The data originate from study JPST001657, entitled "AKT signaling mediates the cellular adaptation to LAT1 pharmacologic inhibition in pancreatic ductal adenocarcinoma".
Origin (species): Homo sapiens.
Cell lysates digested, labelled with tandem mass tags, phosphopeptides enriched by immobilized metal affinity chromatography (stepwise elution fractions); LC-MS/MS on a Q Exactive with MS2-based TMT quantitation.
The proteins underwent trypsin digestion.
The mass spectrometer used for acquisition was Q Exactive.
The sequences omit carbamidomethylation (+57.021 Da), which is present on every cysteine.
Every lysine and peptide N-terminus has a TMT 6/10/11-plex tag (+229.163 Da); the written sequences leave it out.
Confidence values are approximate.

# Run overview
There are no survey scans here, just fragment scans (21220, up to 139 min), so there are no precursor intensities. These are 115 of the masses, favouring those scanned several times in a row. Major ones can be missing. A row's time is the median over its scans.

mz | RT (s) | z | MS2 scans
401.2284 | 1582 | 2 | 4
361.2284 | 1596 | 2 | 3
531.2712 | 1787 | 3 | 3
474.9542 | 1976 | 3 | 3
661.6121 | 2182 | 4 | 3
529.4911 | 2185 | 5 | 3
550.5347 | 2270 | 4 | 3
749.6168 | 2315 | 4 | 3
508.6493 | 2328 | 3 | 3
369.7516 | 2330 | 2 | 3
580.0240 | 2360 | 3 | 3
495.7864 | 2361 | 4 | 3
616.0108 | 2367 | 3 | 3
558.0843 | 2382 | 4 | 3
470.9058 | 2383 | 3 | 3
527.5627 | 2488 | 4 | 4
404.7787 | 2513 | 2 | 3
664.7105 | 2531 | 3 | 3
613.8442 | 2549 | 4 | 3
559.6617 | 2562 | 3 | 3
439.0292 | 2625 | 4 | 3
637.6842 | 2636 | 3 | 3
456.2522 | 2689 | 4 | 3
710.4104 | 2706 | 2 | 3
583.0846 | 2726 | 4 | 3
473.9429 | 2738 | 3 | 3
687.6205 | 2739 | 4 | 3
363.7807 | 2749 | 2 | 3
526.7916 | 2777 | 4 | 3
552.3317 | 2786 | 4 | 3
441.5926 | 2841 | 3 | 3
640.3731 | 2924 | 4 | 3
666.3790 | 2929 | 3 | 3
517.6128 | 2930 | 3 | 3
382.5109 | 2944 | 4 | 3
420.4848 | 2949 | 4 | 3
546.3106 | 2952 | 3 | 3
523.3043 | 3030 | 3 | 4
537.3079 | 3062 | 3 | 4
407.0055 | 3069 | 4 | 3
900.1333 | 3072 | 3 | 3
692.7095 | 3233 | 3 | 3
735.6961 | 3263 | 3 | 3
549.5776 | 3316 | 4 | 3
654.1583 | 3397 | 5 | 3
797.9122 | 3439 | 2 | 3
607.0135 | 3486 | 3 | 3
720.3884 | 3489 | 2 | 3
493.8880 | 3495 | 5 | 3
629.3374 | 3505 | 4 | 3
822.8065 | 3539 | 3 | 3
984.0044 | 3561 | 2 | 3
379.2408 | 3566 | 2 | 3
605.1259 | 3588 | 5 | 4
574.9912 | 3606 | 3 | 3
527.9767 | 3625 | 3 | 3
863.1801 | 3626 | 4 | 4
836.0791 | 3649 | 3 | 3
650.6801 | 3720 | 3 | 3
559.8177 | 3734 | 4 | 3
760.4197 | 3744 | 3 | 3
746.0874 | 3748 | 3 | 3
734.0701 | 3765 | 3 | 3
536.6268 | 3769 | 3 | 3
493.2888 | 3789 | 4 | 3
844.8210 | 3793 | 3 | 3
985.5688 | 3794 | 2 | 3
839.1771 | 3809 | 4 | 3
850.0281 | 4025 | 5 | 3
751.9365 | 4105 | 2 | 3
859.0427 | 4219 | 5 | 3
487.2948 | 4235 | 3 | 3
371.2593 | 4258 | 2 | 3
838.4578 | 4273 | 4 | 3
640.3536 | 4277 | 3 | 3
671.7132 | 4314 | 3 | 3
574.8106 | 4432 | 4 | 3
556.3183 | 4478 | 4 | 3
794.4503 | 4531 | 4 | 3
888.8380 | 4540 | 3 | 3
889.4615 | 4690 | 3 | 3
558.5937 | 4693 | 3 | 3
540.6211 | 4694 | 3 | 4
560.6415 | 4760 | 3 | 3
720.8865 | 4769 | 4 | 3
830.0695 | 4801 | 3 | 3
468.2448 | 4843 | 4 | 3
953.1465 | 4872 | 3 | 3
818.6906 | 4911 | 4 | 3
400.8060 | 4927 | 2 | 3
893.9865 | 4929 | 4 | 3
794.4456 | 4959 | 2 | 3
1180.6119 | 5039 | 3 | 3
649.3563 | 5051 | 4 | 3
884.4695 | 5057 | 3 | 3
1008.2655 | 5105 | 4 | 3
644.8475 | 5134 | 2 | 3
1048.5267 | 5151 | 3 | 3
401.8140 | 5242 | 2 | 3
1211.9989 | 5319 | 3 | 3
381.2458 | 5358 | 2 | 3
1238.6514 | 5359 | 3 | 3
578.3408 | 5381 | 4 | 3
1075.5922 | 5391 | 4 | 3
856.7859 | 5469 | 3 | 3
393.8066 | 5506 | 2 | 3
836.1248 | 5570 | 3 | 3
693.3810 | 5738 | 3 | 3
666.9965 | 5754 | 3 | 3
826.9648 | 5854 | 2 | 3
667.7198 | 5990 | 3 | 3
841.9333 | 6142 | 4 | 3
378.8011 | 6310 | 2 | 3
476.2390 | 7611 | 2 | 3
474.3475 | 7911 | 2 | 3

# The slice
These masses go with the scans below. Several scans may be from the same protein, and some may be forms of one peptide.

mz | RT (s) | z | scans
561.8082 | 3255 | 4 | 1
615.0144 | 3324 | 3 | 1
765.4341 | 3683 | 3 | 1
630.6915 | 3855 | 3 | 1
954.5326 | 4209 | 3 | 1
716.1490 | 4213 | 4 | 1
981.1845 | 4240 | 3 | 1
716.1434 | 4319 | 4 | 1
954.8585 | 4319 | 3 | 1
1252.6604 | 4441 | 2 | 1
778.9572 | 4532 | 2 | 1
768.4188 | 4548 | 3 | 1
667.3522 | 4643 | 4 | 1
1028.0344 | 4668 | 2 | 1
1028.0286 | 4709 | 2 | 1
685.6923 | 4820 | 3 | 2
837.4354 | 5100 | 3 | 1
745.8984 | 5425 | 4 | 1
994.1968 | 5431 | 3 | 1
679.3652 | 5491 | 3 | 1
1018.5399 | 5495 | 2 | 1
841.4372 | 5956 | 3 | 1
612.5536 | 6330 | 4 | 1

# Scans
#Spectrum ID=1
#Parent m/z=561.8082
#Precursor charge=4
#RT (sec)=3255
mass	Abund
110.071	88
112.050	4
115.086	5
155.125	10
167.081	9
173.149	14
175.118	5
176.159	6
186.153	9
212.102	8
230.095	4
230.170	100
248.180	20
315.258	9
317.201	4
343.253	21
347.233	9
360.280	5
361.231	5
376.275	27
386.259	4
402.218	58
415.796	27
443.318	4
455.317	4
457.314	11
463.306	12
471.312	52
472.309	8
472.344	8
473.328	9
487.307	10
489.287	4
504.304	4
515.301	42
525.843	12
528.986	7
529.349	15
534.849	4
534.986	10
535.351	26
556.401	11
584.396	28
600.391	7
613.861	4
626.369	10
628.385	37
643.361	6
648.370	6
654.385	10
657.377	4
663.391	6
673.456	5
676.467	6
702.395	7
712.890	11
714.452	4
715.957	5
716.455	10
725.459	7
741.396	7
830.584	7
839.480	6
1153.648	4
Fragment matches: [(376.275, "y1 +K"), (830.584, "y3 +PK"), (415.796, "y3^2"), (402.218, "b2 +GD"), (515.301, "b3 +I"), (628.385, "b4 +L"), (839.480, "b6 +PN"), (457.314, "y4-H3PO4^2"), (525.843, "y5-H3PO4^2"), (654.385, "y7-H3PO4^2"), (487.307, "a3"), (600.391, "a4"), (110.071, "H immonium"), (230.170, "intact tag")]
Proposed sequence: GDILPNPCHT(ph)PKK, almost certain, 98%

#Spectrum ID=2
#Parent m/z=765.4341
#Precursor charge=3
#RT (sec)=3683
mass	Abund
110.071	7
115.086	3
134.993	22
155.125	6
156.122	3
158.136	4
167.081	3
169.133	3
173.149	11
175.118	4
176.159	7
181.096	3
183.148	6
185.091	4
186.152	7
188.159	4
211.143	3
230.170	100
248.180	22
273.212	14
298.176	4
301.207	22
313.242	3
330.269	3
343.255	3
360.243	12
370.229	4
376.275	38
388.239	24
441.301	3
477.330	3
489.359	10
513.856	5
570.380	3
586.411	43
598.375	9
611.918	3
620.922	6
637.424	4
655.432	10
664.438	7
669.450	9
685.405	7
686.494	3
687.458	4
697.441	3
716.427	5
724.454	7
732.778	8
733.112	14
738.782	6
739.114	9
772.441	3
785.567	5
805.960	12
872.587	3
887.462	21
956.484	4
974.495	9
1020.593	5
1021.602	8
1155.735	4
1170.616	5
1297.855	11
Fragment matches: [(376.275, "y1 +K"), (489.359, "y2 +I"), (586.411, "y3 +P"), (301.207, "b1 +A"), (388.239, "b2 +S"), (598.375, "b4 +PL"), (685.405, "b5 +S"), (772.441, "b6 +S"), (887.462, "b7 +D"), (974.495, "b8 +S"), (1170.616, "b10 +PV"), (669.450, "y4-H3PO4"), (513.856, "y5-H3PO4^2"), (611.918, "y7-H3PO4^2"), (655.432, "y8-H3PO4^2"), (370.229, "b2-H2O"), (956.484, "b8-H2O"), (805.960, "b12-H3PO4^2"), (273.212, "a1"), (360.243, "a2"), (570.380, "a4"), (732.778, "parent-H3PO4^3"), (167.081, "internal SP-H2O"), (183.148, "internal PL-CO"), (185.091, "internal SP"), (211.143, "internal PL"), (298.176, "internal SPL"), (230.170, "intact tag"), (733.112, "parent-H3PO4^3 M+1")]
Proposed sequence: ASPLSSDSPVKT(ph)PIK, almost certain, 98%

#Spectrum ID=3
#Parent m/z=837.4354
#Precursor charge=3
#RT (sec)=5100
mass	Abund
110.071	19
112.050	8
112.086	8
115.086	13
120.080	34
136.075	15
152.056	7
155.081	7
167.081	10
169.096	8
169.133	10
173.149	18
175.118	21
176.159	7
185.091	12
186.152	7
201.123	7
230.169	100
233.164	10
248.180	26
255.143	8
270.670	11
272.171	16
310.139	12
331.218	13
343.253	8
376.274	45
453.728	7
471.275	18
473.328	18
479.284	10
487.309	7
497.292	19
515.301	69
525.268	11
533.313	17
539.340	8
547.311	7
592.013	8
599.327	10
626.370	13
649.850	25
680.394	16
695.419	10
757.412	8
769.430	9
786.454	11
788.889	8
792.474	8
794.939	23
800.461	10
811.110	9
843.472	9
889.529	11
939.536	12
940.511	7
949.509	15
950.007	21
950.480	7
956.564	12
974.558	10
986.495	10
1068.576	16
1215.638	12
Fragment matches: [(175.118, "y1 +R"), (272.171, "y2 +P"), (786.454, "y7"), (956.564, "y9 +GL"), (794.939, "y15^2"), (949.509, "y18^2 +PPD"), (331.218, "b1 +T"), (255.143, "y2-NH3"), (599.327, "y5-NH3"), (769.430, "y7-NH3"), (939.536, "y9-NH3"), (1068.576, "y10-NH3"), (1215.638, "y11-NH3"), (940.511, "y18-H2O^2"), (515.301, "b3-H3PO4"), (310.139, "internal PPD"), (112.086, "R-NH3 immonium"), (120.080, "F immonium"), (230.169, "intact tag"), (950.007, "y18^2 M+1")]
Proposed sequence: TTT(ph)PPDSGVLFEGLGISTRPR, more likely than not, 80%; else TT(ph)TPPDSGVLFEGLGISTRPR, less likely, 5%
The site of the modification is ambiguous.

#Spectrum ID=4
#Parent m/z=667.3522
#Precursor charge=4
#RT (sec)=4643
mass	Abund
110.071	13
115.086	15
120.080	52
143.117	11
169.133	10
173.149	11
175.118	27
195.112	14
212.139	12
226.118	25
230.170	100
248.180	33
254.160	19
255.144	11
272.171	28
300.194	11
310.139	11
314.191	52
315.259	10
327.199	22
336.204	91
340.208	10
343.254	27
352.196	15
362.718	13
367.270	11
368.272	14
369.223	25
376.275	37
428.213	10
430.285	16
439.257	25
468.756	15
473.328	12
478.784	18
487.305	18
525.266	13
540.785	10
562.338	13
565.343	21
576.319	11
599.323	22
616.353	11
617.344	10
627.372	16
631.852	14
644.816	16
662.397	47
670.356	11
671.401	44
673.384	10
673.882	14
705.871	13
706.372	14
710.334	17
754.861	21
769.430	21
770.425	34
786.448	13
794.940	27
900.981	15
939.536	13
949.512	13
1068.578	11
Fragment matches: [(175.118, "y1 +R"), (272.171, "y2 +P"), (616.353, "y5 +STR"), (786.448, "y7 +GI"), (478.784, "y9^2 +GL"), (673.384, "y12^2 +LFE"), (794.940, "y15^2 +SGV"), (900.981, "y17^2 +PD"), (949.512, "y18^2 +P"), (254.160, "y2-H2O"), (255.144, "y2-NH3"), (599.323, "y5-NH3"), (769.430, "y7-NH3"), (939.536, "y9-NH3"), (1068.578, "y10-NH3"), (671.401, "b4-H3PO4"), (336.204, "b4-H3PO4^2"), (310.139, "internal PPD"), (120.080, "F immonium"), (230.170, "intact tag"), (673.882, "y12^2 M+1")]
Proposed sequence: RTTT(ph)PPDSGVLFEGLGISTRPR, more likely than not, 80%; else RTT(ph)TPPDSGVLFEGLGISTRPR, less likely, 5%; else another sequence or form, less likely, 15%
The site of the modification is ambiguous.

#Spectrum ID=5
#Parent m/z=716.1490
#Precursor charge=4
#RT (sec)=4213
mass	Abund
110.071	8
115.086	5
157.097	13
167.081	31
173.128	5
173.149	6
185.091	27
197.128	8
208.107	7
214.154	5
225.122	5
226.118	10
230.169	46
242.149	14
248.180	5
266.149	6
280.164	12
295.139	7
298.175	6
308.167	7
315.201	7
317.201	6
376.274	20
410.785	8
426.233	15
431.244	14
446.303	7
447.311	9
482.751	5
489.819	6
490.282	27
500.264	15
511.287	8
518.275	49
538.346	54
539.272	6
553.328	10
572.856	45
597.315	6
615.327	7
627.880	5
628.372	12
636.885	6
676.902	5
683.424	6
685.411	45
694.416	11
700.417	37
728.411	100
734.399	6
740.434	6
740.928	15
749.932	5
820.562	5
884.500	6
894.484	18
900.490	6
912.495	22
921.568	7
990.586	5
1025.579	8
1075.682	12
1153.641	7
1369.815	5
Fragment matches: [(376.274, "y1 +K"), (820.562, "y3 +SK"), (410.785, "y3^2"), (446.303, "y4^2 +A"), (489.819, "y5^2 +S"), (1075.682, "y6 +P"), (538.346, "y6^2"), (734.399, "y9^2 +PQS(ph)"), (317.201, "b1 +S"), (431.244, "b2 +N"), (518.275, "b3 +S"), (615.327, "b4 +P"), (728.411, "b5 +L"), (912.495, "b7 +PS"), (1025.579, "b8 +I"), (1153.641, "b9 +Q"), (572.856, "y7-H3PO4^2"), (636.885, "y8-H3PO4^2"), (1369.815, "y9-H3PO4"), (685.411, "y9-H3PO4^2"), (500.264, "b3-H2O"), (597.315, "b4-H2O"), (894.484, "b7-H2O"), (490.282, "a3"), (700.417, "a5"), (884.500, "a7"), (157.097, "internal SP-CO"), (167.081, "internal SP-H2O"), (185.091, "internal SP"), (214.154, "internal IQ-CO"), (226.118, "internal QP"), (242.149, "internal IQ"), (280.164, "internal SPL-H2O"), (298.175, "internal SPL"), (426.233, "internal PSIQ"), (230.169, "intact tag")]
Proposed sequence: SNSPLPSIQLQPQS(ph)PSASKK, almost certain, 99%

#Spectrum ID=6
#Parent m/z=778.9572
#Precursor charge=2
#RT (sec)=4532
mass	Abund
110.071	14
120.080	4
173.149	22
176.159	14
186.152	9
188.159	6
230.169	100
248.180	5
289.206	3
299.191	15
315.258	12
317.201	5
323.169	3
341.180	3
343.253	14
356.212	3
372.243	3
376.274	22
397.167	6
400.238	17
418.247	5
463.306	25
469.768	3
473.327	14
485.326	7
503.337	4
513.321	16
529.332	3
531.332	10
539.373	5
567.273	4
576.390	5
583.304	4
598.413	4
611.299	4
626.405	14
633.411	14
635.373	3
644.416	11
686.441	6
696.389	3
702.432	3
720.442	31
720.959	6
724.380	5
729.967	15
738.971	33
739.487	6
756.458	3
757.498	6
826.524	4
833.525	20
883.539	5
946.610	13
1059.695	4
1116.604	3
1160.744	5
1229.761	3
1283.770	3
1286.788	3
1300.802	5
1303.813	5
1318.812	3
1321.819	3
Fragment matches: [(376.274, "y1 +K"), (463.306, "y2 +S"), (576.390, "y3 +I"), (633.411, "y4 +G"), (720.442, "y5 +S"), (833.525, "y6 +I"), (946.610, "y7 +I"), (1059.695, "y8 +I"), (1160.744, "y9 +T"), (397.167, "b1 +S(ph)"), (611.299, "b3 +TI"), (724.380, "b4 +I"), (702.432, "y5-H2O"), (400.238, "b2-H3PO4"), (513.321, "b3-H3PO4"), (626.405, "b4-H3PO4"), (739.487, "b5-H3PO4"), (826.524, "b6-H3PO4"), (883.539, "b7-H3PO4"), (583.304, "a3"), (696.389, "a4"), (729.967, "parent-H3PO4^2"), (230.169, "intact tag")]
Proposed sequence: S(ph)TIIISGISK, highly likely, 95%

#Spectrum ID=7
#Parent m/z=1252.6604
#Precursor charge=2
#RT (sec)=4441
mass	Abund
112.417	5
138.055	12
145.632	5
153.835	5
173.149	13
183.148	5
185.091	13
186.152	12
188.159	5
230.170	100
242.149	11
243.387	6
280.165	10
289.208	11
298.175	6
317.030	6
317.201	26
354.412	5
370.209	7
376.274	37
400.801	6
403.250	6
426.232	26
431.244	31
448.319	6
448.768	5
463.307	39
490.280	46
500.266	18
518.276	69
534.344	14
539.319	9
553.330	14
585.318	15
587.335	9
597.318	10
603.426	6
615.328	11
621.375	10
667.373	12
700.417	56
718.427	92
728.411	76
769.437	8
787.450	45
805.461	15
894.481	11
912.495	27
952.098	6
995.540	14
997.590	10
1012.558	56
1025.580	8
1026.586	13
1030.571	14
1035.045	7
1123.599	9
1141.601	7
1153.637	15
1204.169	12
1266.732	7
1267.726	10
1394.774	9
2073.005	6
Relative to scan 5, this peptide measures about 357.26 Da lighter. The peaks in common include that scan's b2, b3, b4, b5, b7, b8, b9 and y1. Moved by the same mass: scan 5's y3 to 463.307 (y2 here), y6 to 718.427 (y5 here).
Fragment matches: [(376.274, "y1 +K"), (463.307, "y2 +S"), (534.344, "y3 +A"), (621.375, "y4 +S"), (718.427, "y5 +P"), (317.201, "b1 +S"), (431.244, "b2 +N"), (518.276, "b3 +S"), (615.328, "b4 +P"), (728.411, "b5 +L"), (912.495, "b7 +PS"), (1025.580, "b8 +I"), (1153.637, "b9 +Q"), (1266.732, "b10 +L"), (1394.774, "b11 +Q"), (700.417, "y5-H2O"), (787.450, "y6-H3PO4"), (1012.558, "y8-H3PO4"), (500.266, "b3-H2O"), (597.318, "b4-H2O"), (894.481, "b7-H2O"), (289.208, "a1"), (403.250, "a2"), (490.280, "a3"), (587.335, "a4"), (997.590, "a8"), (185.091, "internal SP"), (242.149, "internal IQ"), (280.165, "internal SPL-H2O"), (298.175, "internal SPL"), (370.209, "internal QLQ"), (426.232, "internal PSIQ"), (539.319, "internal PSIQL"), (667.373, "internal PSIQLQ"), (230.170, "intact tag"), (1267.726, "b10 M+1")]
Proposed sequence: SNSPLPSIQLQPQS(ph)PSASK, almost certain, 99%

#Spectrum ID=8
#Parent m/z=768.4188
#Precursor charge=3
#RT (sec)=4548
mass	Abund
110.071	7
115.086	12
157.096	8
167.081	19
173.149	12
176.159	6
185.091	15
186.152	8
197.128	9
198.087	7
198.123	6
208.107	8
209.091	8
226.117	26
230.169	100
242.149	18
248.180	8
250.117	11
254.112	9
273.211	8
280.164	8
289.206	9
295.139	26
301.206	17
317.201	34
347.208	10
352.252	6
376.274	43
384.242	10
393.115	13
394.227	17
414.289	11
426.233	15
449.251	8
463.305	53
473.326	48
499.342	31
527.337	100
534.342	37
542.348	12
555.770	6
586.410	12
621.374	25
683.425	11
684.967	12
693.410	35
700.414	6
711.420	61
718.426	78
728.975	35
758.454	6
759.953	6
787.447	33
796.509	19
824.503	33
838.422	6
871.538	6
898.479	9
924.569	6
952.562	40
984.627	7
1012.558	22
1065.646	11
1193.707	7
Compared with scan 7, the neutral mass is about 201.07 Da lighter. The peaks in common include scan 7's b1, y1, y2, y3, y4 and y5. Moved by the same mass: scan 7's b5 to 527.337 (b3 here), b7 to 711.420 (b5 here), b8 to 824.503 (b6 here), b9 to 952.562 (b7 here), b10 to 1065.646 (b8 here).
Fragment matches: [(376.274, "y1 +K"), (463.305, "y2 +S"), (534.342, "y3 +A"), (621.374, "y4 +S"), (718.426, "y5 +P"), (555.770, "y8^2 +PQS(ph)"), (317.201, "b1 +S"), (527.337, "b3 +PL"), (711.420, "b5 +PS"), (824.503, "b6 +I"), (952.562, "b7 +Q"), (1065.646, "b8 +L"), (1193.707, "b9 +Q"), (700.414, "y5-H2O"), (787.447, "y6-H3PO4"), (394.227, "y6-H3PO4^2"), (1012.558, "y8-H3PO4"), (693.410, "b5-H2O"), (289.206, "a1"), (499.342, "a3"), (683.425, "a5"), (796.509, "a6"), (924.569, "a7"), (157.096, "internal PS-CO"), (167.081, "internal PS-H2O"), (185.091, "internal PS"), (198.123, "internal QP-CO"), (226.117, "internal QP"), (242.149, "internal IQ"), (393.115, "internal PQS(ph)"), (426.233, "internal PSIQ"), (230.169, "intact tag")]
Proposed sequence: SPLPSIQLQPQS(ph)PSASK, almost certain, 99%

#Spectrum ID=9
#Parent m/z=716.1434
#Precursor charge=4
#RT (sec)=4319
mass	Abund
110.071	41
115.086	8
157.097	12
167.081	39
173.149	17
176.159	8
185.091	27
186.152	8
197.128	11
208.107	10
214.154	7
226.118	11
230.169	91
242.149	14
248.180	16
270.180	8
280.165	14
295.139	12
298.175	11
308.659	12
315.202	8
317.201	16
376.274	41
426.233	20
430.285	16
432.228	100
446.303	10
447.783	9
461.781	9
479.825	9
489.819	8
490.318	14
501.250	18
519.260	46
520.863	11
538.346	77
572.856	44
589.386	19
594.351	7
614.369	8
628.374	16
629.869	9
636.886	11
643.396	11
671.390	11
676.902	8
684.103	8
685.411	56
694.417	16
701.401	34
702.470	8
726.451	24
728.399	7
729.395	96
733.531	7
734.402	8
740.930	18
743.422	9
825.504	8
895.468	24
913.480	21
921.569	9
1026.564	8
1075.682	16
The same precursor as scan 5, but 2 min later. The peaks in common include that scan's b1, y1, y4^2, y5^2, y6, y6^2 and y9^2.
Fragment matches: [(376.274, "y1 +K"), (733.531, "y2 +K"), (446.303, "y4^2 +AS"), (489.819, "y5^2 +S"), (1075.682, "y6 +P"), (538.346, "y6^2"), (734.402, "y9^2 +PQS(ph)"), (317.201, "b1 +S"), (572.856, "y7-H3PO4^2"), (636.886, "y8-H3PO4^2"), (685.411, "y9-H3PO4^2"), (501.250, "b3-NH3"), (895.468, "b7-NH3"), (280.165, "internal SPL-H2O"), (298.175, "internal SPL"), (426.233, "internal PSIQ"), (230.169, "intact tag")]
Proposed sequence: SNSPLPSIQLQPQS(ph)PSASKK, highly likely, 90%

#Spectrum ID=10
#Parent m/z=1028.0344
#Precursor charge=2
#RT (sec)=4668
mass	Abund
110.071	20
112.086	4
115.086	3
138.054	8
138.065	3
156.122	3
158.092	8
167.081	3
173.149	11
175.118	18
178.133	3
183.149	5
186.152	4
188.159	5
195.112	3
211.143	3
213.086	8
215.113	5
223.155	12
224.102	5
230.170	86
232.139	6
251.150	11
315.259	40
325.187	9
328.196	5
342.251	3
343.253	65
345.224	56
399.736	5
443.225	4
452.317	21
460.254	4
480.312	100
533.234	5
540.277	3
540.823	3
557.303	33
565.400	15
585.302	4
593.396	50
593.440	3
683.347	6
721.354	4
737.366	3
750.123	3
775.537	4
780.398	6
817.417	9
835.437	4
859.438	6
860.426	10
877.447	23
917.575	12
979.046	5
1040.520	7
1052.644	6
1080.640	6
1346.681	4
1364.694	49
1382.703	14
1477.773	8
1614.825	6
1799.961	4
Fragment matches: [(175.118, "y1 +R"), (232.139, "y2 +G"), (345.224, "y3 +L"), (460.254, "y4 +D"), (557.303, "y5 +P"), (343.253, "b1 +I"), (480.312, "b2 +H"), (593.396, "b3 +L"), (917.575, "b6 +PLN"), (1080.640, "b7 +Y"), (158.092, "y1-NH3"), (215.113, "y2-NH3"), (328.196, "y3-NH3"), (443.225, "y4-NH3"), (540.277, "y5-NH3"), (683.347, "y7-H3PO4"), (780.398, "y8-H3PO4"), (877.447, "y9-H3PO4"), (1040.520, "y10-H3PO4"), (1364.694, "y13-H3PO4"), (1477.773, "y14-H3PO4"), (1614.825, "y15-H3PO4"), (315.259, "a1"), (452.317, "a2"), (565.400, "a3"), (1052.644, "a7"), (979.046, "parent-H3PO4^2"), (183.149, "internal LP-CO"), (195.112, "internal PP"), (211.143, "internal LP"), (213.086, "internal PD"), (223.155, "internal HL-CO"), (251.150, "internal HL"), (325.187, "internal PLN"), (585.302, "internal PLNYP"), (110.071, "H immonium"), (112.086, "R-NH3 immonium"), (230.170, "intact tag")]
Proposed sequence: IHLPLNYPPGS(ph)PDLGR, almost certain, 99%

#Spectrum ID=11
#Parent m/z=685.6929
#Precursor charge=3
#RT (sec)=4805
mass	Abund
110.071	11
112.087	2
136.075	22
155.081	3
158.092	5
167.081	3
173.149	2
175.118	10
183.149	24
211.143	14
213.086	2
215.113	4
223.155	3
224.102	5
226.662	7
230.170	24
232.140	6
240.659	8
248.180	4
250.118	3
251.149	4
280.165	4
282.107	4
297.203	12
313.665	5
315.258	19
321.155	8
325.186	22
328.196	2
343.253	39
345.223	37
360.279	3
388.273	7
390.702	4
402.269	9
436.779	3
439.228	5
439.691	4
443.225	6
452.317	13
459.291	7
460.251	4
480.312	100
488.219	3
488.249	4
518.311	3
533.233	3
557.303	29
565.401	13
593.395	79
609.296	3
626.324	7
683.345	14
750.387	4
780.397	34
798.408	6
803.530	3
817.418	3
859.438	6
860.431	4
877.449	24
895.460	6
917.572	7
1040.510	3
Same neutral mass as scan 10, in a different charge state, but 2 min later. Shared peaks include scan 10's b2, b3, b6, y1, y2, y3, y4 and y5.
Fragment matches: [(175.118, "y1 +R"), (232.140, "y2 +G"), (345.223, "y3 +L"), (460.251, "y4 +D"), (557.303, "y5 +P"), (439.691, "y8^2 +PGS(ph)"), (488.219, "y9^2 +P"), (343.253, "b1 +I"), (480.312, "b2 +H"), (240.659, "b2^2"), (593.395, "b3 +L"), (297.203, "b3^2"), (803.530, "b5 +PL"), (402.269, "b5^2"), (917.572, "b6 +N"), (459.291, "b6^2"), (798.408, "b12^2"), (158.092, "y1-NH3"), (215.113, "y2-NH3"), (328.196, "y3-NH3"), (443.225, "y4-NH3"), (626.324, "y6-H3PO4"), (313.665, "y6-H3PO4^2"), (683.345, "y7-H3PO4"), (780.397, "y8-H3PO4"), (390.702, "y8-H3PO4^2"), (877.449, "y9-H3PO4"), (439.228, "y9-H3PO4^2"), (1040.510, "y10-H3PO4"), (315.258, "a1"), (452.317, "a2"), (565.401, "a3"), (155.081, "internal PG"), (183.149, "internal LP-CO"), (211.143, "internal LP"), (213.086, "internal PD"), (223.155, "internal HL-CO"), (251.149, "internal HL"), (325.186, "internal PLN"), (488.249, "internal PLNY"), (110.071, "H immonium"), (112.087, "R-NH3 immonium"), (136.075, "Y immonium"), (230.170, "intact tag")]
Proposed sequence: IHLPLNYPPGS(ph)PDLGR, almost certain, 99%

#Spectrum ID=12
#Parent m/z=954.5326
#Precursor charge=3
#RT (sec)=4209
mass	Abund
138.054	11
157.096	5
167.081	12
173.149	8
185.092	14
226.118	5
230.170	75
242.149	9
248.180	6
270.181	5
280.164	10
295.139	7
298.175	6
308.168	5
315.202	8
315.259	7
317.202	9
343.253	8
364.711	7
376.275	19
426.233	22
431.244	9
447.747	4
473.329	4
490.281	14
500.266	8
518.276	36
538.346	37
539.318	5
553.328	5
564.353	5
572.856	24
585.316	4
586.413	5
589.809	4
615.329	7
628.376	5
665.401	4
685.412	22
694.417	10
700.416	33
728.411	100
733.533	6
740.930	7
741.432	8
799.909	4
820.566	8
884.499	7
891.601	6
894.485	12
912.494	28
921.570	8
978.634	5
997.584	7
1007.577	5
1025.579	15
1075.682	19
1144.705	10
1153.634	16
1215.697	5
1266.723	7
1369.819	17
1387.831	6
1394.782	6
The same neutral mass as scan 5, at another charge and at about the same time. Recurring here: that scan's b5, b7, b8, b9, y1, y3, y6 and y6^2.
Fragment matches: [(376.275, "y1 +K"), (733.533, "y2 +K"), (820.566, "y3 +S"), (891.601, "y4 +A"), (978.634, "y5 +S"), (1075.682, "y6 +P"), (538.346, "y6^2"), (317.202, "b1 +S"), (431.244, "b2 +N"), (518.276, "b3 +S"), (615.329, "b4 +P"), (728.411, "b5 +L"), (912.494, "b7 +PS"), (1025.579, "b8 +I"), (1153.634, "b9 +Q"), (1266.723, "b10 +L"), (1394.782, "b11 +Q"), (1144.705, "y7-H3PO4"), (572.856, "y7-H3PO4^2"), (1369.819, "y9-H3PO4"), (685.412, "y9-H3PO4^2"), (500.266, "b3-H2O"), (894.485, "b7-H2O"), (1007.577, "b8-H2O"), (490.281, "a3"), (700.416, "a5"), (884.499, "a7"), (997.584, "a8"), (157.096, "internal SP-CO"), (167.081, "internal SP-H2O"), (185.092, "internal SP"), (226.118, "internal QP"), (242.149, "internal IQ"), (280.164, "internal SPL-H2O"), (298.175, "internal SPL"), (426.233, "internal PSIQ"), (539.318, "internal PSIQL"), (230.170, "intact tag")]
Proposed sequence: SNSPLPSIQLQPQS(ph)PSASKK, almost certain, 99%

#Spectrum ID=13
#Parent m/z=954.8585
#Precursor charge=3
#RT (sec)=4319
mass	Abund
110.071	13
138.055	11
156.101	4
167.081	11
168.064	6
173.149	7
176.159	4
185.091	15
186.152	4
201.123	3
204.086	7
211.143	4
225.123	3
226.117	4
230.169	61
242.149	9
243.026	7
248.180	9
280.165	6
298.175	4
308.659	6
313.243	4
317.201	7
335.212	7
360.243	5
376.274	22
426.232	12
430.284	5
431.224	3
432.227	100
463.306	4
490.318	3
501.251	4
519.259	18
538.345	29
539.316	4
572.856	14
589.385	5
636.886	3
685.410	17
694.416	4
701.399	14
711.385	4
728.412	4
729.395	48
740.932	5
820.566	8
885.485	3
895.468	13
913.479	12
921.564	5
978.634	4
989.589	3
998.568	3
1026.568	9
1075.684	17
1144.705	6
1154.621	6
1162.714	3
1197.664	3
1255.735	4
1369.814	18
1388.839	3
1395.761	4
Against scan 12, the neutral mass is about 0.98 Da heavier. The peaks in common include that scan's b1, y1, y3, y5, y6 and y6^2. Moved by the same mass: scan 12's b2 to 432.227, b3 to 519.259, b5 to 729.395.
Fragment matches: [(376.274, "y1 +K"), (820.566, "y3 +SK"), (978.634, "y5 +SA"), (1075.684, "y6 +P"), (538.345, "y6^2"), (1162.714, "y7 +S"), (694.416, "y9^2 +PQ"), (317.201, "b1 +S"), (432.227, "b2 +N(deam)"), (519.259, "b3 +S"), (729.395, "b5 +PL"), (1144.705, "y7-H2O"), (572.856, "y7-H2O^2"), (636.886, "y8-H2O^2"), (1369.814, "y9-H2O"), (685.410, "y9-H2O^2"), (501.251, "b3-H2O"), (711.385, "b5-H2O"), (895.468, "b7-H3PO4"), (701.399, "a5"), (167.081, "internal SP-H2O"), (185.091, "internal SP"), (211.143, "internal PL"), (226.117, "internal QP"), (242.149, "internal IQ"), (280.165, "internal SPL-H2O"), (298.175, "internal SPL"), (230.169, "intact tag")]
Proposed sequence: SN(deam)SPLPS(ph)IQLQPQSPSASKK, highly likely, 90%

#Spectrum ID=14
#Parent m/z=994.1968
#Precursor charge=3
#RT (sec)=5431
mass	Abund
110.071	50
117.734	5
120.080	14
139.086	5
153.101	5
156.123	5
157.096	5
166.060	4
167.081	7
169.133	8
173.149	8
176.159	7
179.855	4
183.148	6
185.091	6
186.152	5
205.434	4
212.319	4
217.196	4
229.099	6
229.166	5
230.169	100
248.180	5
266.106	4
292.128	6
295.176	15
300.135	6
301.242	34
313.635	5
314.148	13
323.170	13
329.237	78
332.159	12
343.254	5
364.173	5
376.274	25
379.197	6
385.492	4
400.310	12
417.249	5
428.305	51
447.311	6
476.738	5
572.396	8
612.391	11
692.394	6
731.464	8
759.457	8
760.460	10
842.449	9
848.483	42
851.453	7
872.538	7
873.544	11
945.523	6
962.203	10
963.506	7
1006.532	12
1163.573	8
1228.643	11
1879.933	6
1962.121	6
Fragment matches: [(376.274, "y1 +K"), (447.311, "y2 +A"), (692.394, "y5 +GGM"), (848.483, "y7 +GV"), (963.506, "y8 +N(deam)"), (329.237, "b1 +V"), (428.305, "b2 +V"), (612.391, "b4 +PS"), (759.457, "b5 +F"), (872.538, "b6 +L"), (301.242, "a1"), (400.310, "a2"), (731.464, "a5"), (314.148, "internal PSF-H2O"), (332.159, "internal PSF"), (120.080, "F immonium"), (230.169, "intact tag")]
Proposed sequence: VVPSFLPVDQGGS(ph)LVGRN(deam)GVGGMAK, highly likely, 90%

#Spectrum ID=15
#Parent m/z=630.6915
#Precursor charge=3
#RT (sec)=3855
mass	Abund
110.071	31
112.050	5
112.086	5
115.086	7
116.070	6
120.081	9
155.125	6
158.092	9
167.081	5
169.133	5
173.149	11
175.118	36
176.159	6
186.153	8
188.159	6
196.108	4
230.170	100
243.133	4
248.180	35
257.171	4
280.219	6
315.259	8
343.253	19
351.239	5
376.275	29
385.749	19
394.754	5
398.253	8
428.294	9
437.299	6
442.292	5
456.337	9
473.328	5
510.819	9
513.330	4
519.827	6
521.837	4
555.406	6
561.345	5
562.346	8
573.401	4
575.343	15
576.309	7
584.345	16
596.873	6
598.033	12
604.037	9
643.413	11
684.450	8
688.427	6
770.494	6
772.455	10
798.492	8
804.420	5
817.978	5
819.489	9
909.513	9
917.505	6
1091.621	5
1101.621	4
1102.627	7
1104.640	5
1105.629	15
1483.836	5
Fragment matches: [(175.118, "y1 +R"), (643.413, "y5"), (772.455, "y6 +E"), (909.513, "y7 +H"), (351.239, "b2^2 +KN"), (158.092, "y1-NH3"), (1091.621, "y9-H3PO4"), (684.450, "b2-NH3"), (770.494, "b3-H3PO4"), (385.749, "b3-H3PO4^2"), (442.292, "b4-H3PO4^2"), (510.819, "b5-H3PO4^2"), (575.343, "b6-H3PO4^2"), (688.427, "b8-H3PO4^2"), (598.033, "parent-H3PO4^3"), (110.071, "H immonium"), (112.086, "R-NH3 immonium"), (230.170, "intact tag")]
Proposed sequence: KNS(ph)IHELLLER, almost certain, 99%

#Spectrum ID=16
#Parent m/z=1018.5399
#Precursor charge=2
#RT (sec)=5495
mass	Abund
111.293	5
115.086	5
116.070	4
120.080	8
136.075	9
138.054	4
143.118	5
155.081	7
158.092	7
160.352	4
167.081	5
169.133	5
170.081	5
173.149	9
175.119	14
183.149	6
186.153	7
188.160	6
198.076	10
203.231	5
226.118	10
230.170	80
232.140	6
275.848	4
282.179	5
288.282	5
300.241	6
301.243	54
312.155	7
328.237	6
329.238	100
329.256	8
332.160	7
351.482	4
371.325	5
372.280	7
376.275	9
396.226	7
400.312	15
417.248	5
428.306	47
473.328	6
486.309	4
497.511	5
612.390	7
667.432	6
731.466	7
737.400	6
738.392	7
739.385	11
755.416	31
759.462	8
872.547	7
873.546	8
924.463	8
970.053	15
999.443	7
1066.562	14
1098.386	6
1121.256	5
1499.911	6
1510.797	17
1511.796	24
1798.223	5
Against scan 14, the neutral mass is about 944.50 Da lighter. The peaks in common include that scan's b1, b2, b4, b5 and b6.
Fragment matches: [(175.119, "y1 +R"), (232.140, "y2 +G"), (329.238, "b1 +V"), (428.306, "b2 +V"), (612.390, "b4 +PS"), (759.462, "b5 +F"), (872.547, "b6 +L"), (158.092, "y1-NH3"), (755.416, "y8-H3PO4"), (1066.562, "y11-H3PO4"), (1510.797, "y15-H3PO4"), (301.243, "a1"), (400.312, "a2"), (731.466, "a5"), (312.155, "internal PVD"), (332.160, "internal PSF"), (120.080, "F immonium"), (230.170, "intact tag"), (873.546, "b6 M+1"), (1511.796, "y15-H3PO4 M+1")]
Proposed sequence: VVPSFLPVDQGGS(ph)LVGR, almost certain, 99%

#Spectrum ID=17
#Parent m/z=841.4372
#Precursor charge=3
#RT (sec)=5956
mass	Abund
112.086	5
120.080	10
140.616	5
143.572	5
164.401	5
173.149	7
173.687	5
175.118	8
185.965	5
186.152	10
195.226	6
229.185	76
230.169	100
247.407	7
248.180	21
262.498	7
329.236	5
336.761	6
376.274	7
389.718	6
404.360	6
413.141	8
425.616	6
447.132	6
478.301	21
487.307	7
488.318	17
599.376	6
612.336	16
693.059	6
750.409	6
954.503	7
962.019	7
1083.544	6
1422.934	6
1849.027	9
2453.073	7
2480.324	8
Fragment matches: [(175.118, "y1 +R"), (488.318, "y4 +LLS"), (750.409, "y6 +FD"), (954.503, "y8 +GF"), (1083.544, "y9 +E"), (478.301, "b5-H3PO4^2"), (112.086, "R-NH3 immonium"), (120.080, "F immonium"), (230.169, "intact tag")]
Proposed sequence: KIS(ph)ADTIGDEGFFDLLSR, more likely than not, 70%; else KISADT(ph)IGDEGFFDLLSR, less likely, 15%
The site of the modification is ambiguous.

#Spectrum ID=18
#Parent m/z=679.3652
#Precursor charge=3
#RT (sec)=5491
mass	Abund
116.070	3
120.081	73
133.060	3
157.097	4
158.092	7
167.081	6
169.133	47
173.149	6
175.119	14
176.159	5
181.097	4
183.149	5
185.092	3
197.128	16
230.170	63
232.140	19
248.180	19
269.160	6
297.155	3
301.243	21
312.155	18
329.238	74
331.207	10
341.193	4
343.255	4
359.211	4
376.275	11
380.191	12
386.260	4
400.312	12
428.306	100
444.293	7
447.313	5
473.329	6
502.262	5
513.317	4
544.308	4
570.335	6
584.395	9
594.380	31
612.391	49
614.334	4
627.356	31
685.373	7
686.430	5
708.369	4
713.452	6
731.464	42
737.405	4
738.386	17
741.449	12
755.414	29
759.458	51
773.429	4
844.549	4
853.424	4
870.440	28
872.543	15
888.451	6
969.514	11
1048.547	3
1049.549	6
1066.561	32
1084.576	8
The same neutral mass as scan 16, in a different charge state and at about the same time. The peaks in common include scan 16's b1, b2, b4, b5, b6, y1 and y2.
Fragment matches: [(175.119, "y1 +R"), (232.140, "y2 +G"), (331.207, "y3 +V"), (444.293, "y4 +L"), (329.238, "b1 +V"), (428.306, "b2 +V"), (612.391, "b4 +PS"), (759.458, "b5 +F"), (872.543, "b6 +L"), (158.092, "y1-NH3"), (513.317, "y5-H3PO4"), (570.335, "y6-H3PO4"), (627.356, "y7-H3PO4"), (755.414, "y8-H3PO4"), (870.440, "y9-H3PO4"), (969.514, "y10-H3PO4"), (1066.561, "y11-H3PO4"), (594.380, "b4-H2O"), (741.449, "b5-H2O"), (301.243, "a1"), (400.312, "a2"), (584.395, "a4"), (731.464, "a5"), (844.549, "a6"), (157.097, "internal VG"), (167.081, "internal PS-H2O"), (169.133, "internal VP-CO"), (185.092, "internal PS"), (197.128, "internal VP"), (312.155, "internal PVD"), (120.081, "F immonium"), (230.170, "intact tag")]
Proposed sequence: VVPSFLPVDQGGS(ph)LVGR, almost certain, 99%

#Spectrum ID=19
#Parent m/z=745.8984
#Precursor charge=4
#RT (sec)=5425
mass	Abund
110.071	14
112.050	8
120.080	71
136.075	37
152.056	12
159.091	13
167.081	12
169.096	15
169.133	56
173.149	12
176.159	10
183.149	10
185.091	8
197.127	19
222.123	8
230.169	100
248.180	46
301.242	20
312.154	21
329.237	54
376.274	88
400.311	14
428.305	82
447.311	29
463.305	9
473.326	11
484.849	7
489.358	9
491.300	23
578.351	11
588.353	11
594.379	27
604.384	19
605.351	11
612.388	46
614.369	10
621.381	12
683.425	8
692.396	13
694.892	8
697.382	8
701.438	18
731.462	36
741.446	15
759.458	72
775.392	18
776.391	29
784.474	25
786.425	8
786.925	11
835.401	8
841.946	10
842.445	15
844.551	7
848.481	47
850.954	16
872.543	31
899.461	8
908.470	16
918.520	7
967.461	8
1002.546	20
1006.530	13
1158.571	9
The same neutral mass as scan 14, at another charge and at about the same time. The peaks in common include scan 14's b2, b4, b5, b6, y1, y2, y5 and y7.
Fragment matches: [(376.274, "y1 +K"), (447.311, "y2 +A"), (578.351, "y3 +M"), (692.396, "y5 +GG"), (848.481, "y7 +GV"), (694.892, "y12^2"), (329.237, "b1 +V"), (428.305, "b2 +V"), (612.388, "b4 +PS"), (759.458, "b5 +F"), (872.543, "b6 +L"), (786.425, "y15-H3PO4^2"), (594.379, "b4-H2O"), (741.446, "b5-H2O"), (301.242, "a1"), (400.311, "a2"), (731.462, "a5"), (844.551, "a6"), (167.081, "internal PS-H2O"), (169.133, "internal VP-CO"), (185.091, "internal PS"), (197.127, "internal VP"), (312.154, "internal PVD"), (120.080, "F immonium"), (230.169, "intact tag"), (786.925, "y15-H3PO4^2 M+1")]
Proposed sequence: VVPSFLPVDQGGS(ph)LVGRN(deam)GVGGMAK, highly likely, 90%

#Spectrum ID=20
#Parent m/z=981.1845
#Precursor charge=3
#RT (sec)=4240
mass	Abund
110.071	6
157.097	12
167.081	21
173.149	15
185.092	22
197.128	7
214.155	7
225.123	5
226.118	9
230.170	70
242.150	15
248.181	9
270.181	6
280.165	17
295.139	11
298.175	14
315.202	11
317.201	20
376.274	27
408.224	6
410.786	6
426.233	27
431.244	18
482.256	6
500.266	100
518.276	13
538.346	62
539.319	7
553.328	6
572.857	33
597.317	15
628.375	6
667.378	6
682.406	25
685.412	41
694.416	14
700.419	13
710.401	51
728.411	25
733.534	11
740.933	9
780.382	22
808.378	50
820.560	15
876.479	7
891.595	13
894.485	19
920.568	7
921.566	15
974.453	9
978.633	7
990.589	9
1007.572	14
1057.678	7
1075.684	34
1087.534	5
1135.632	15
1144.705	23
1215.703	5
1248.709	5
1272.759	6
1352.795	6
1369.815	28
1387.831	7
Compared with scan 12, this peptide measures about 79.96 Da heavier. Recurring here: scan 12's b2, y1, y2, y3, y4, y5, y6 and y6^2. Moved by the same mass: that scan's b5 to 808.378.
Fragment matches: [(376.274, "y1 +K"), (733.534, "y2 +K"), (820.560, "y3 +S"), (410.786, "y3^2"), (891.595, "y4 +A"), (978.633, "y5 +S"), (1075.684, "y6 +P"), (538.346, "y6^2"), (317.201, "b1 +S"), (431.244, "b2 +N"), (808.378, "b5 +S(ph)PL"), (1057.678, "y6-H2O"), (1144.705, "y7-H3PO4"), (572.857, "y7-H3PO4^2"), (1272.759, "y8-H3PO4"), (1369.815, "y9-H3PO4"), (685.412, "y9-H3PO4^2"), (500.266, "b3-H3PO4"), (597.317, "b4-H3PO4"), (710.401, "b5-H3PO4"), (894.485, "b7-H3PO4"), (974.453, "b7-H2O"), (1007.572, "b8-H3PO4"), (1087.534, "b8-H2O"), (1135.632, "b9-H3PO4"), (1248.709, "b10-H3PO4"), (780.382, "a5"), (157.097, "internal PS-CO"), (167.081, "internal PS-H2O"), (185.092, "internal PS"), (214.155, "internal IQ-CO"), (226.118, "internal QP"), (242.150, "internal IQ"), (280.165, "internal LPS-H2O"), (298.175, "internal LPS"), (426.233, "internal PSIQ"), (539.319, "internal PSIQL"), (667.378, "internal PSIQLQ"), (700.419, "internal PSASK"), (230.170, "intact tag")]
Proposed sequence: SNS(ph)PLPSIQLQPQS(ph)PSASKK, highly likely, 95%

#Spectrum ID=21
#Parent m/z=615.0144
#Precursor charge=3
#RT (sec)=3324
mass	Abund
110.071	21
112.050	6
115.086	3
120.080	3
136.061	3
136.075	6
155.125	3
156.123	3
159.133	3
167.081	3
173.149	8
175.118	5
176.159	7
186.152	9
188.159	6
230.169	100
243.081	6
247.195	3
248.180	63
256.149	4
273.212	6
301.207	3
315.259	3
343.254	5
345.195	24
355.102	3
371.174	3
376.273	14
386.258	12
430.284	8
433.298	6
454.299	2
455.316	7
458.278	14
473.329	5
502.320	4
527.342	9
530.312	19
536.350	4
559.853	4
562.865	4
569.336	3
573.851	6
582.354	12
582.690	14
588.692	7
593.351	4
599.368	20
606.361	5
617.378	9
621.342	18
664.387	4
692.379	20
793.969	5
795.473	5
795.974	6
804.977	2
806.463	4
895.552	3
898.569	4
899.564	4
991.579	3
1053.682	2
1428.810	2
Fragment matches: [(376.273, "y1 +K"), (433.298, "y2 +G"), (345.195, "b1 +D"), (458.278, "b2 +L"), (621.342, "b3 +Y"), (692.379, "b4 +A"), (573.851, "b6^2 +PK"), (502.320, "y3-H3PO4"), (599.368, "y4-H3PO4"), (1053.682, "y6-H3PO4"), (527.342, "y6-H3PO4^2"), (562.865, "y7-H3PO4^2"), (430.284, "a2"), (593.351, "a3"), (664.387, "a4"), (582.354, "parent-H3PO4^3"), (136.075, "Y immonium"), (230.169, "intact tag"), (582.690, "parent-H3PO4^3 M+1")]
Proposed sequence: DLYAPKPS(ph)GK, almost certain, 99%

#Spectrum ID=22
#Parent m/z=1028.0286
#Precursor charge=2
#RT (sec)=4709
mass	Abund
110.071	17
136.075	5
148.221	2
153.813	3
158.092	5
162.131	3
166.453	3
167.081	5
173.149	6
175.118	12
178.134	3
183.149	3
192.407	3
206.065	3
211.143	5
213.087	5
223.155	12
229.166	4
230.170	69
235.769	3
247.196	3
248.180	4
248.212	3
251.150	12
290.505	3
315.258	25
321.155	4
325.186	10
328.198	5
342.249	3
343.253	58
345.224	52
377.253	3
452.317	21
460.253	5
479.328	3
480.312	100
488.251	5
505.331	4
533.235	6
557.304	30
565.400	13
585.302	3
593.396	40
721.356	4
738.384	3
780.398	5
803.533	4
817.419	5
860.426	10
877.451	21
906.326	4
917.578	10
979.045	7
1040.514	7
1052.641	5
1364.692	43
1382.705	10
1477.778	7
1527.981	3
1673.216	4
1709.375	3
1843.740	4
The same precursor as scan 10. The peaks in common include scan 10's b1, b2, b3, b6, y1, y3, y4 and y5.
Fragment matches: [(175.118, "y1 +R"), (345.224, "y3 +LG"), (460.253, "y4 +D"), (557.304, "y5 +P"), (343.253, "b1 +I"), (480.312, "b2 +H"), (593.396, "b3 +L"), (803.533, "b5 +PL"), (917.578, "b6 +N"), (158.092, "y1-NH3"), (328.198, "y3-NH3"), (780.398, "y8-H3PO4"), (877.451, "y9-H3PO4"), (1040.514, "y10-H3PO4"), (1364.692, "y13-H3PO4"), (1477.778, "y14-H3PO4"), (315.258, "a1"), (452.317, "a2"), (565.400, "a3"), (979.045, "parent-H3PO4^2"), (183.149, "internal LP-CO"), (211.143, "internal LP"), (213.087, "internal PD"), (223.155, "internal HL-CO"), (251.150, "internal HL"), (325.186, "internal PLN"), (488.251, "internal PLNY"), (585.302, "internal PLNYP"), (110.071, "H immonium"), (136.075, "Y immonium"), (230.170, "intact tag")]
Proposed sequence: IHLPLNYPPGS(ph)PDLGR, highly likely, 90%

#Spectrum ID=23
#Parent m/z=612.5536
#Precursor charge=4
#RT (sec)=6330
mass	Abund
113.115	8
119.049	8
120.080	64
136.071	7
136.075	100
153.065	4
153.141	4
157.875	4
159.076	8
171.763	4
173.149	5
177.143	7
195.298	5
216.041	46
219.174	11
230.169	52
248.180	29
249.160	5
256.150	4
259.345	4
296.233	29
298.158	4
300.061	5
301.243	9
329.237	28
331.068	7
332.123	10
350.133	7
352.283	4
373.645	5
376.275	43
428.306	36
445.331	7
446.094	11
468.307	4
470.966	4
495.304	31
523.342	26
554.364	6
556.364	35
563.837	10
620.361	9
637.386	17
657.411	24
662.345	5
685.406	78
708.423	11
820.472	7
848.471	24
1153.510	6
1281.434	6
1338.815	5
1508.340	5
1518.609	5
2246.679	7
Fragment matches: [(376.275, "y1 +K"), (523.342, "y2 +F"), (637.386, "y3 +N"), (708.423, "y4 +A"), (1153.510, "y7 +SDY(ph)"), (329.237, "b1 +V"), (428.306, "b2 +V"), (556.364, "b3 +Q"), (685.406, "b4 +E"), (848.471, "b5 +Y"), (620.361, "y3-NH3"), (301.243, "a1"), (657.411, "a4"), (820.472, "a5"), (332.123, "internal FSD-H2O"), (350.133, "internal FSD"), (446.094, "internal SDY(ph)"), (120.080, "F immonium"), (136.075, "Y immonium"), (216.041, "Y(ph) immonium"), (230.169, "intact tag")]
Proposed sequence: VVQEYIDAFSDY(ph)ANFK, about even, 60%; else VVQEYIDAFS(ph)DYANFK, about even, 40%
The site of the modification is ambiguous.

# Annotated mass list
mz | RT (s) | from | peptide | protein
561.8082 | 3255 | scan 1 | GDILPNPCHT(ph)PKK | SSH2
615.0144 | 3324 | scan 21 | DLYAPKPS(ph)GK | PCDH1
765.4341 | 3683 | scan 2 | ASPLSSDSPVKT(ph)PIK | C2CD2
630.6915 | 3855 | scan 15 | KNS(ph)IHELLLER | SSH2
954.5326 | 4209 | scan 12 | SNSPLPSIQLQPQS(ph)PSASKK | PCDH1
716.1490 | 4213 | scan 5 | SNSPLPSIQLQPQS(ph)PSASKK | PCDH1
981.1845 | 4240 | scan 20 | SNS(ph)PLPSIQLQPQS(ph)PSASKK | PCDH1
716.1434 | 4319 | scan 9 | SNSPLPSIQLQPQS(ph)PSASKK | PCDH1
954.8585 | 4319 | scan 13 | SN(deam)SPLPS(ph)IQLQPQSPSASKK | PCDH1
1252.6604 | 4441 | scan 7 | SNSPLPSIQLQPQS(ph)PSASK | PCDH1
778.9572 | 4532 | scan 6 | S(ph)TIIISGISK | C2CD2
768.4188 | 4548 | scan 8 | SPLPSIQLQPQS(ph)PSASK | PCDH1
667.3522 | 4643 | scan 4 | RTTT(ph)PPDSGVLFEGLGISTRPR (site uncertain) | TOPORS
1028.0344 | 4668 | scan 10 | IHLPLNYPPGS(ph)PDLGR | PCDH1
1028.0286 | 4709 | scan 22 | IHLPLNYPPGS(ph)PDLGR | PCDH1
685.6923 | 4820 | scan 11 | IHLPLNYPPGS(ph)PDLGR | PCDH1
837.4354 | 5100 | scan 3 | TTT(ph)PPDSGVLFEGLGISTRPR (site uncertain) | TOPORS
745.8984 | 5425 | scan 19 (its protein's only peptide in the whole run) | VVPSFLPVDQGGS(ph)LVGRN(deam)GVGGMAK | DSG2 (rests on one peptide)
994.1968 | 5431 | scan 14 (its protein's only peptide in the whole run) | VVPSFLPVDQGGS(ph)LVGRN(deam)GVGGMAK | DSG2 (rests on one peptide)
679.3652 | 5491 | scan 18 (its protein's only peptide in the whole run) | VVPSFLPVDQGGS(ph)LVGR | DSG2 (rests on one peptide)
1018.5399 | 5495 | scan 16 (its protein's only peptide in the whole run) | VVPSFLPVDQGGS(ph)LVGR | DSG2 (rests on one peptide)
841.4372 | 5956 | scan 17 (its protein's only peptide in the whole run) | KIS(ph)ADTIGDEGFFDLLSR (site uncertain) | GPSM2 (rests on one peptide)
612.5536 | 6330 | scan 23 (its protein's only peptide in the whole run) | VVQEYIDAFSDY(ph)ANFK (site uncertain) | PTPRA (rests on one peptide)

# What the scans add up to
- Scans 1 and 15: 2 peptides of Protein phosphatase Slingshot homolog 2 (SSH2, Q76I76). These scans cover residues 770-792 of its 1423 residues.
- Scans 2 and 6: 2 peptides of C2 domain-containing protein 2 (C2CD2, Q9Y426). These scans cover residues 434-448 and 511-520 of its 696 residues.
- Scans 3 and 4: 2 peptides of E3 ubiquitin-protein ligase Topors (TOPORS, Q9NS56). These scans cover residues 202-223 of its 1045 residues.
- Scans 5, 7, 8, 9, 10, 11, 12, 13, 20, 21 and 22: 5 peptides of Protocadherin-1 (PCDH1, Q08174). These scans cover residues 895-904, 952-967 and 971-990 of its 1060 residues.
- Scans 14, 16, 18 and 19: 2 peptides of Desmoglein-2 (DSG2, Q14126). These scans cover residues 668-692 of its 1118 residues.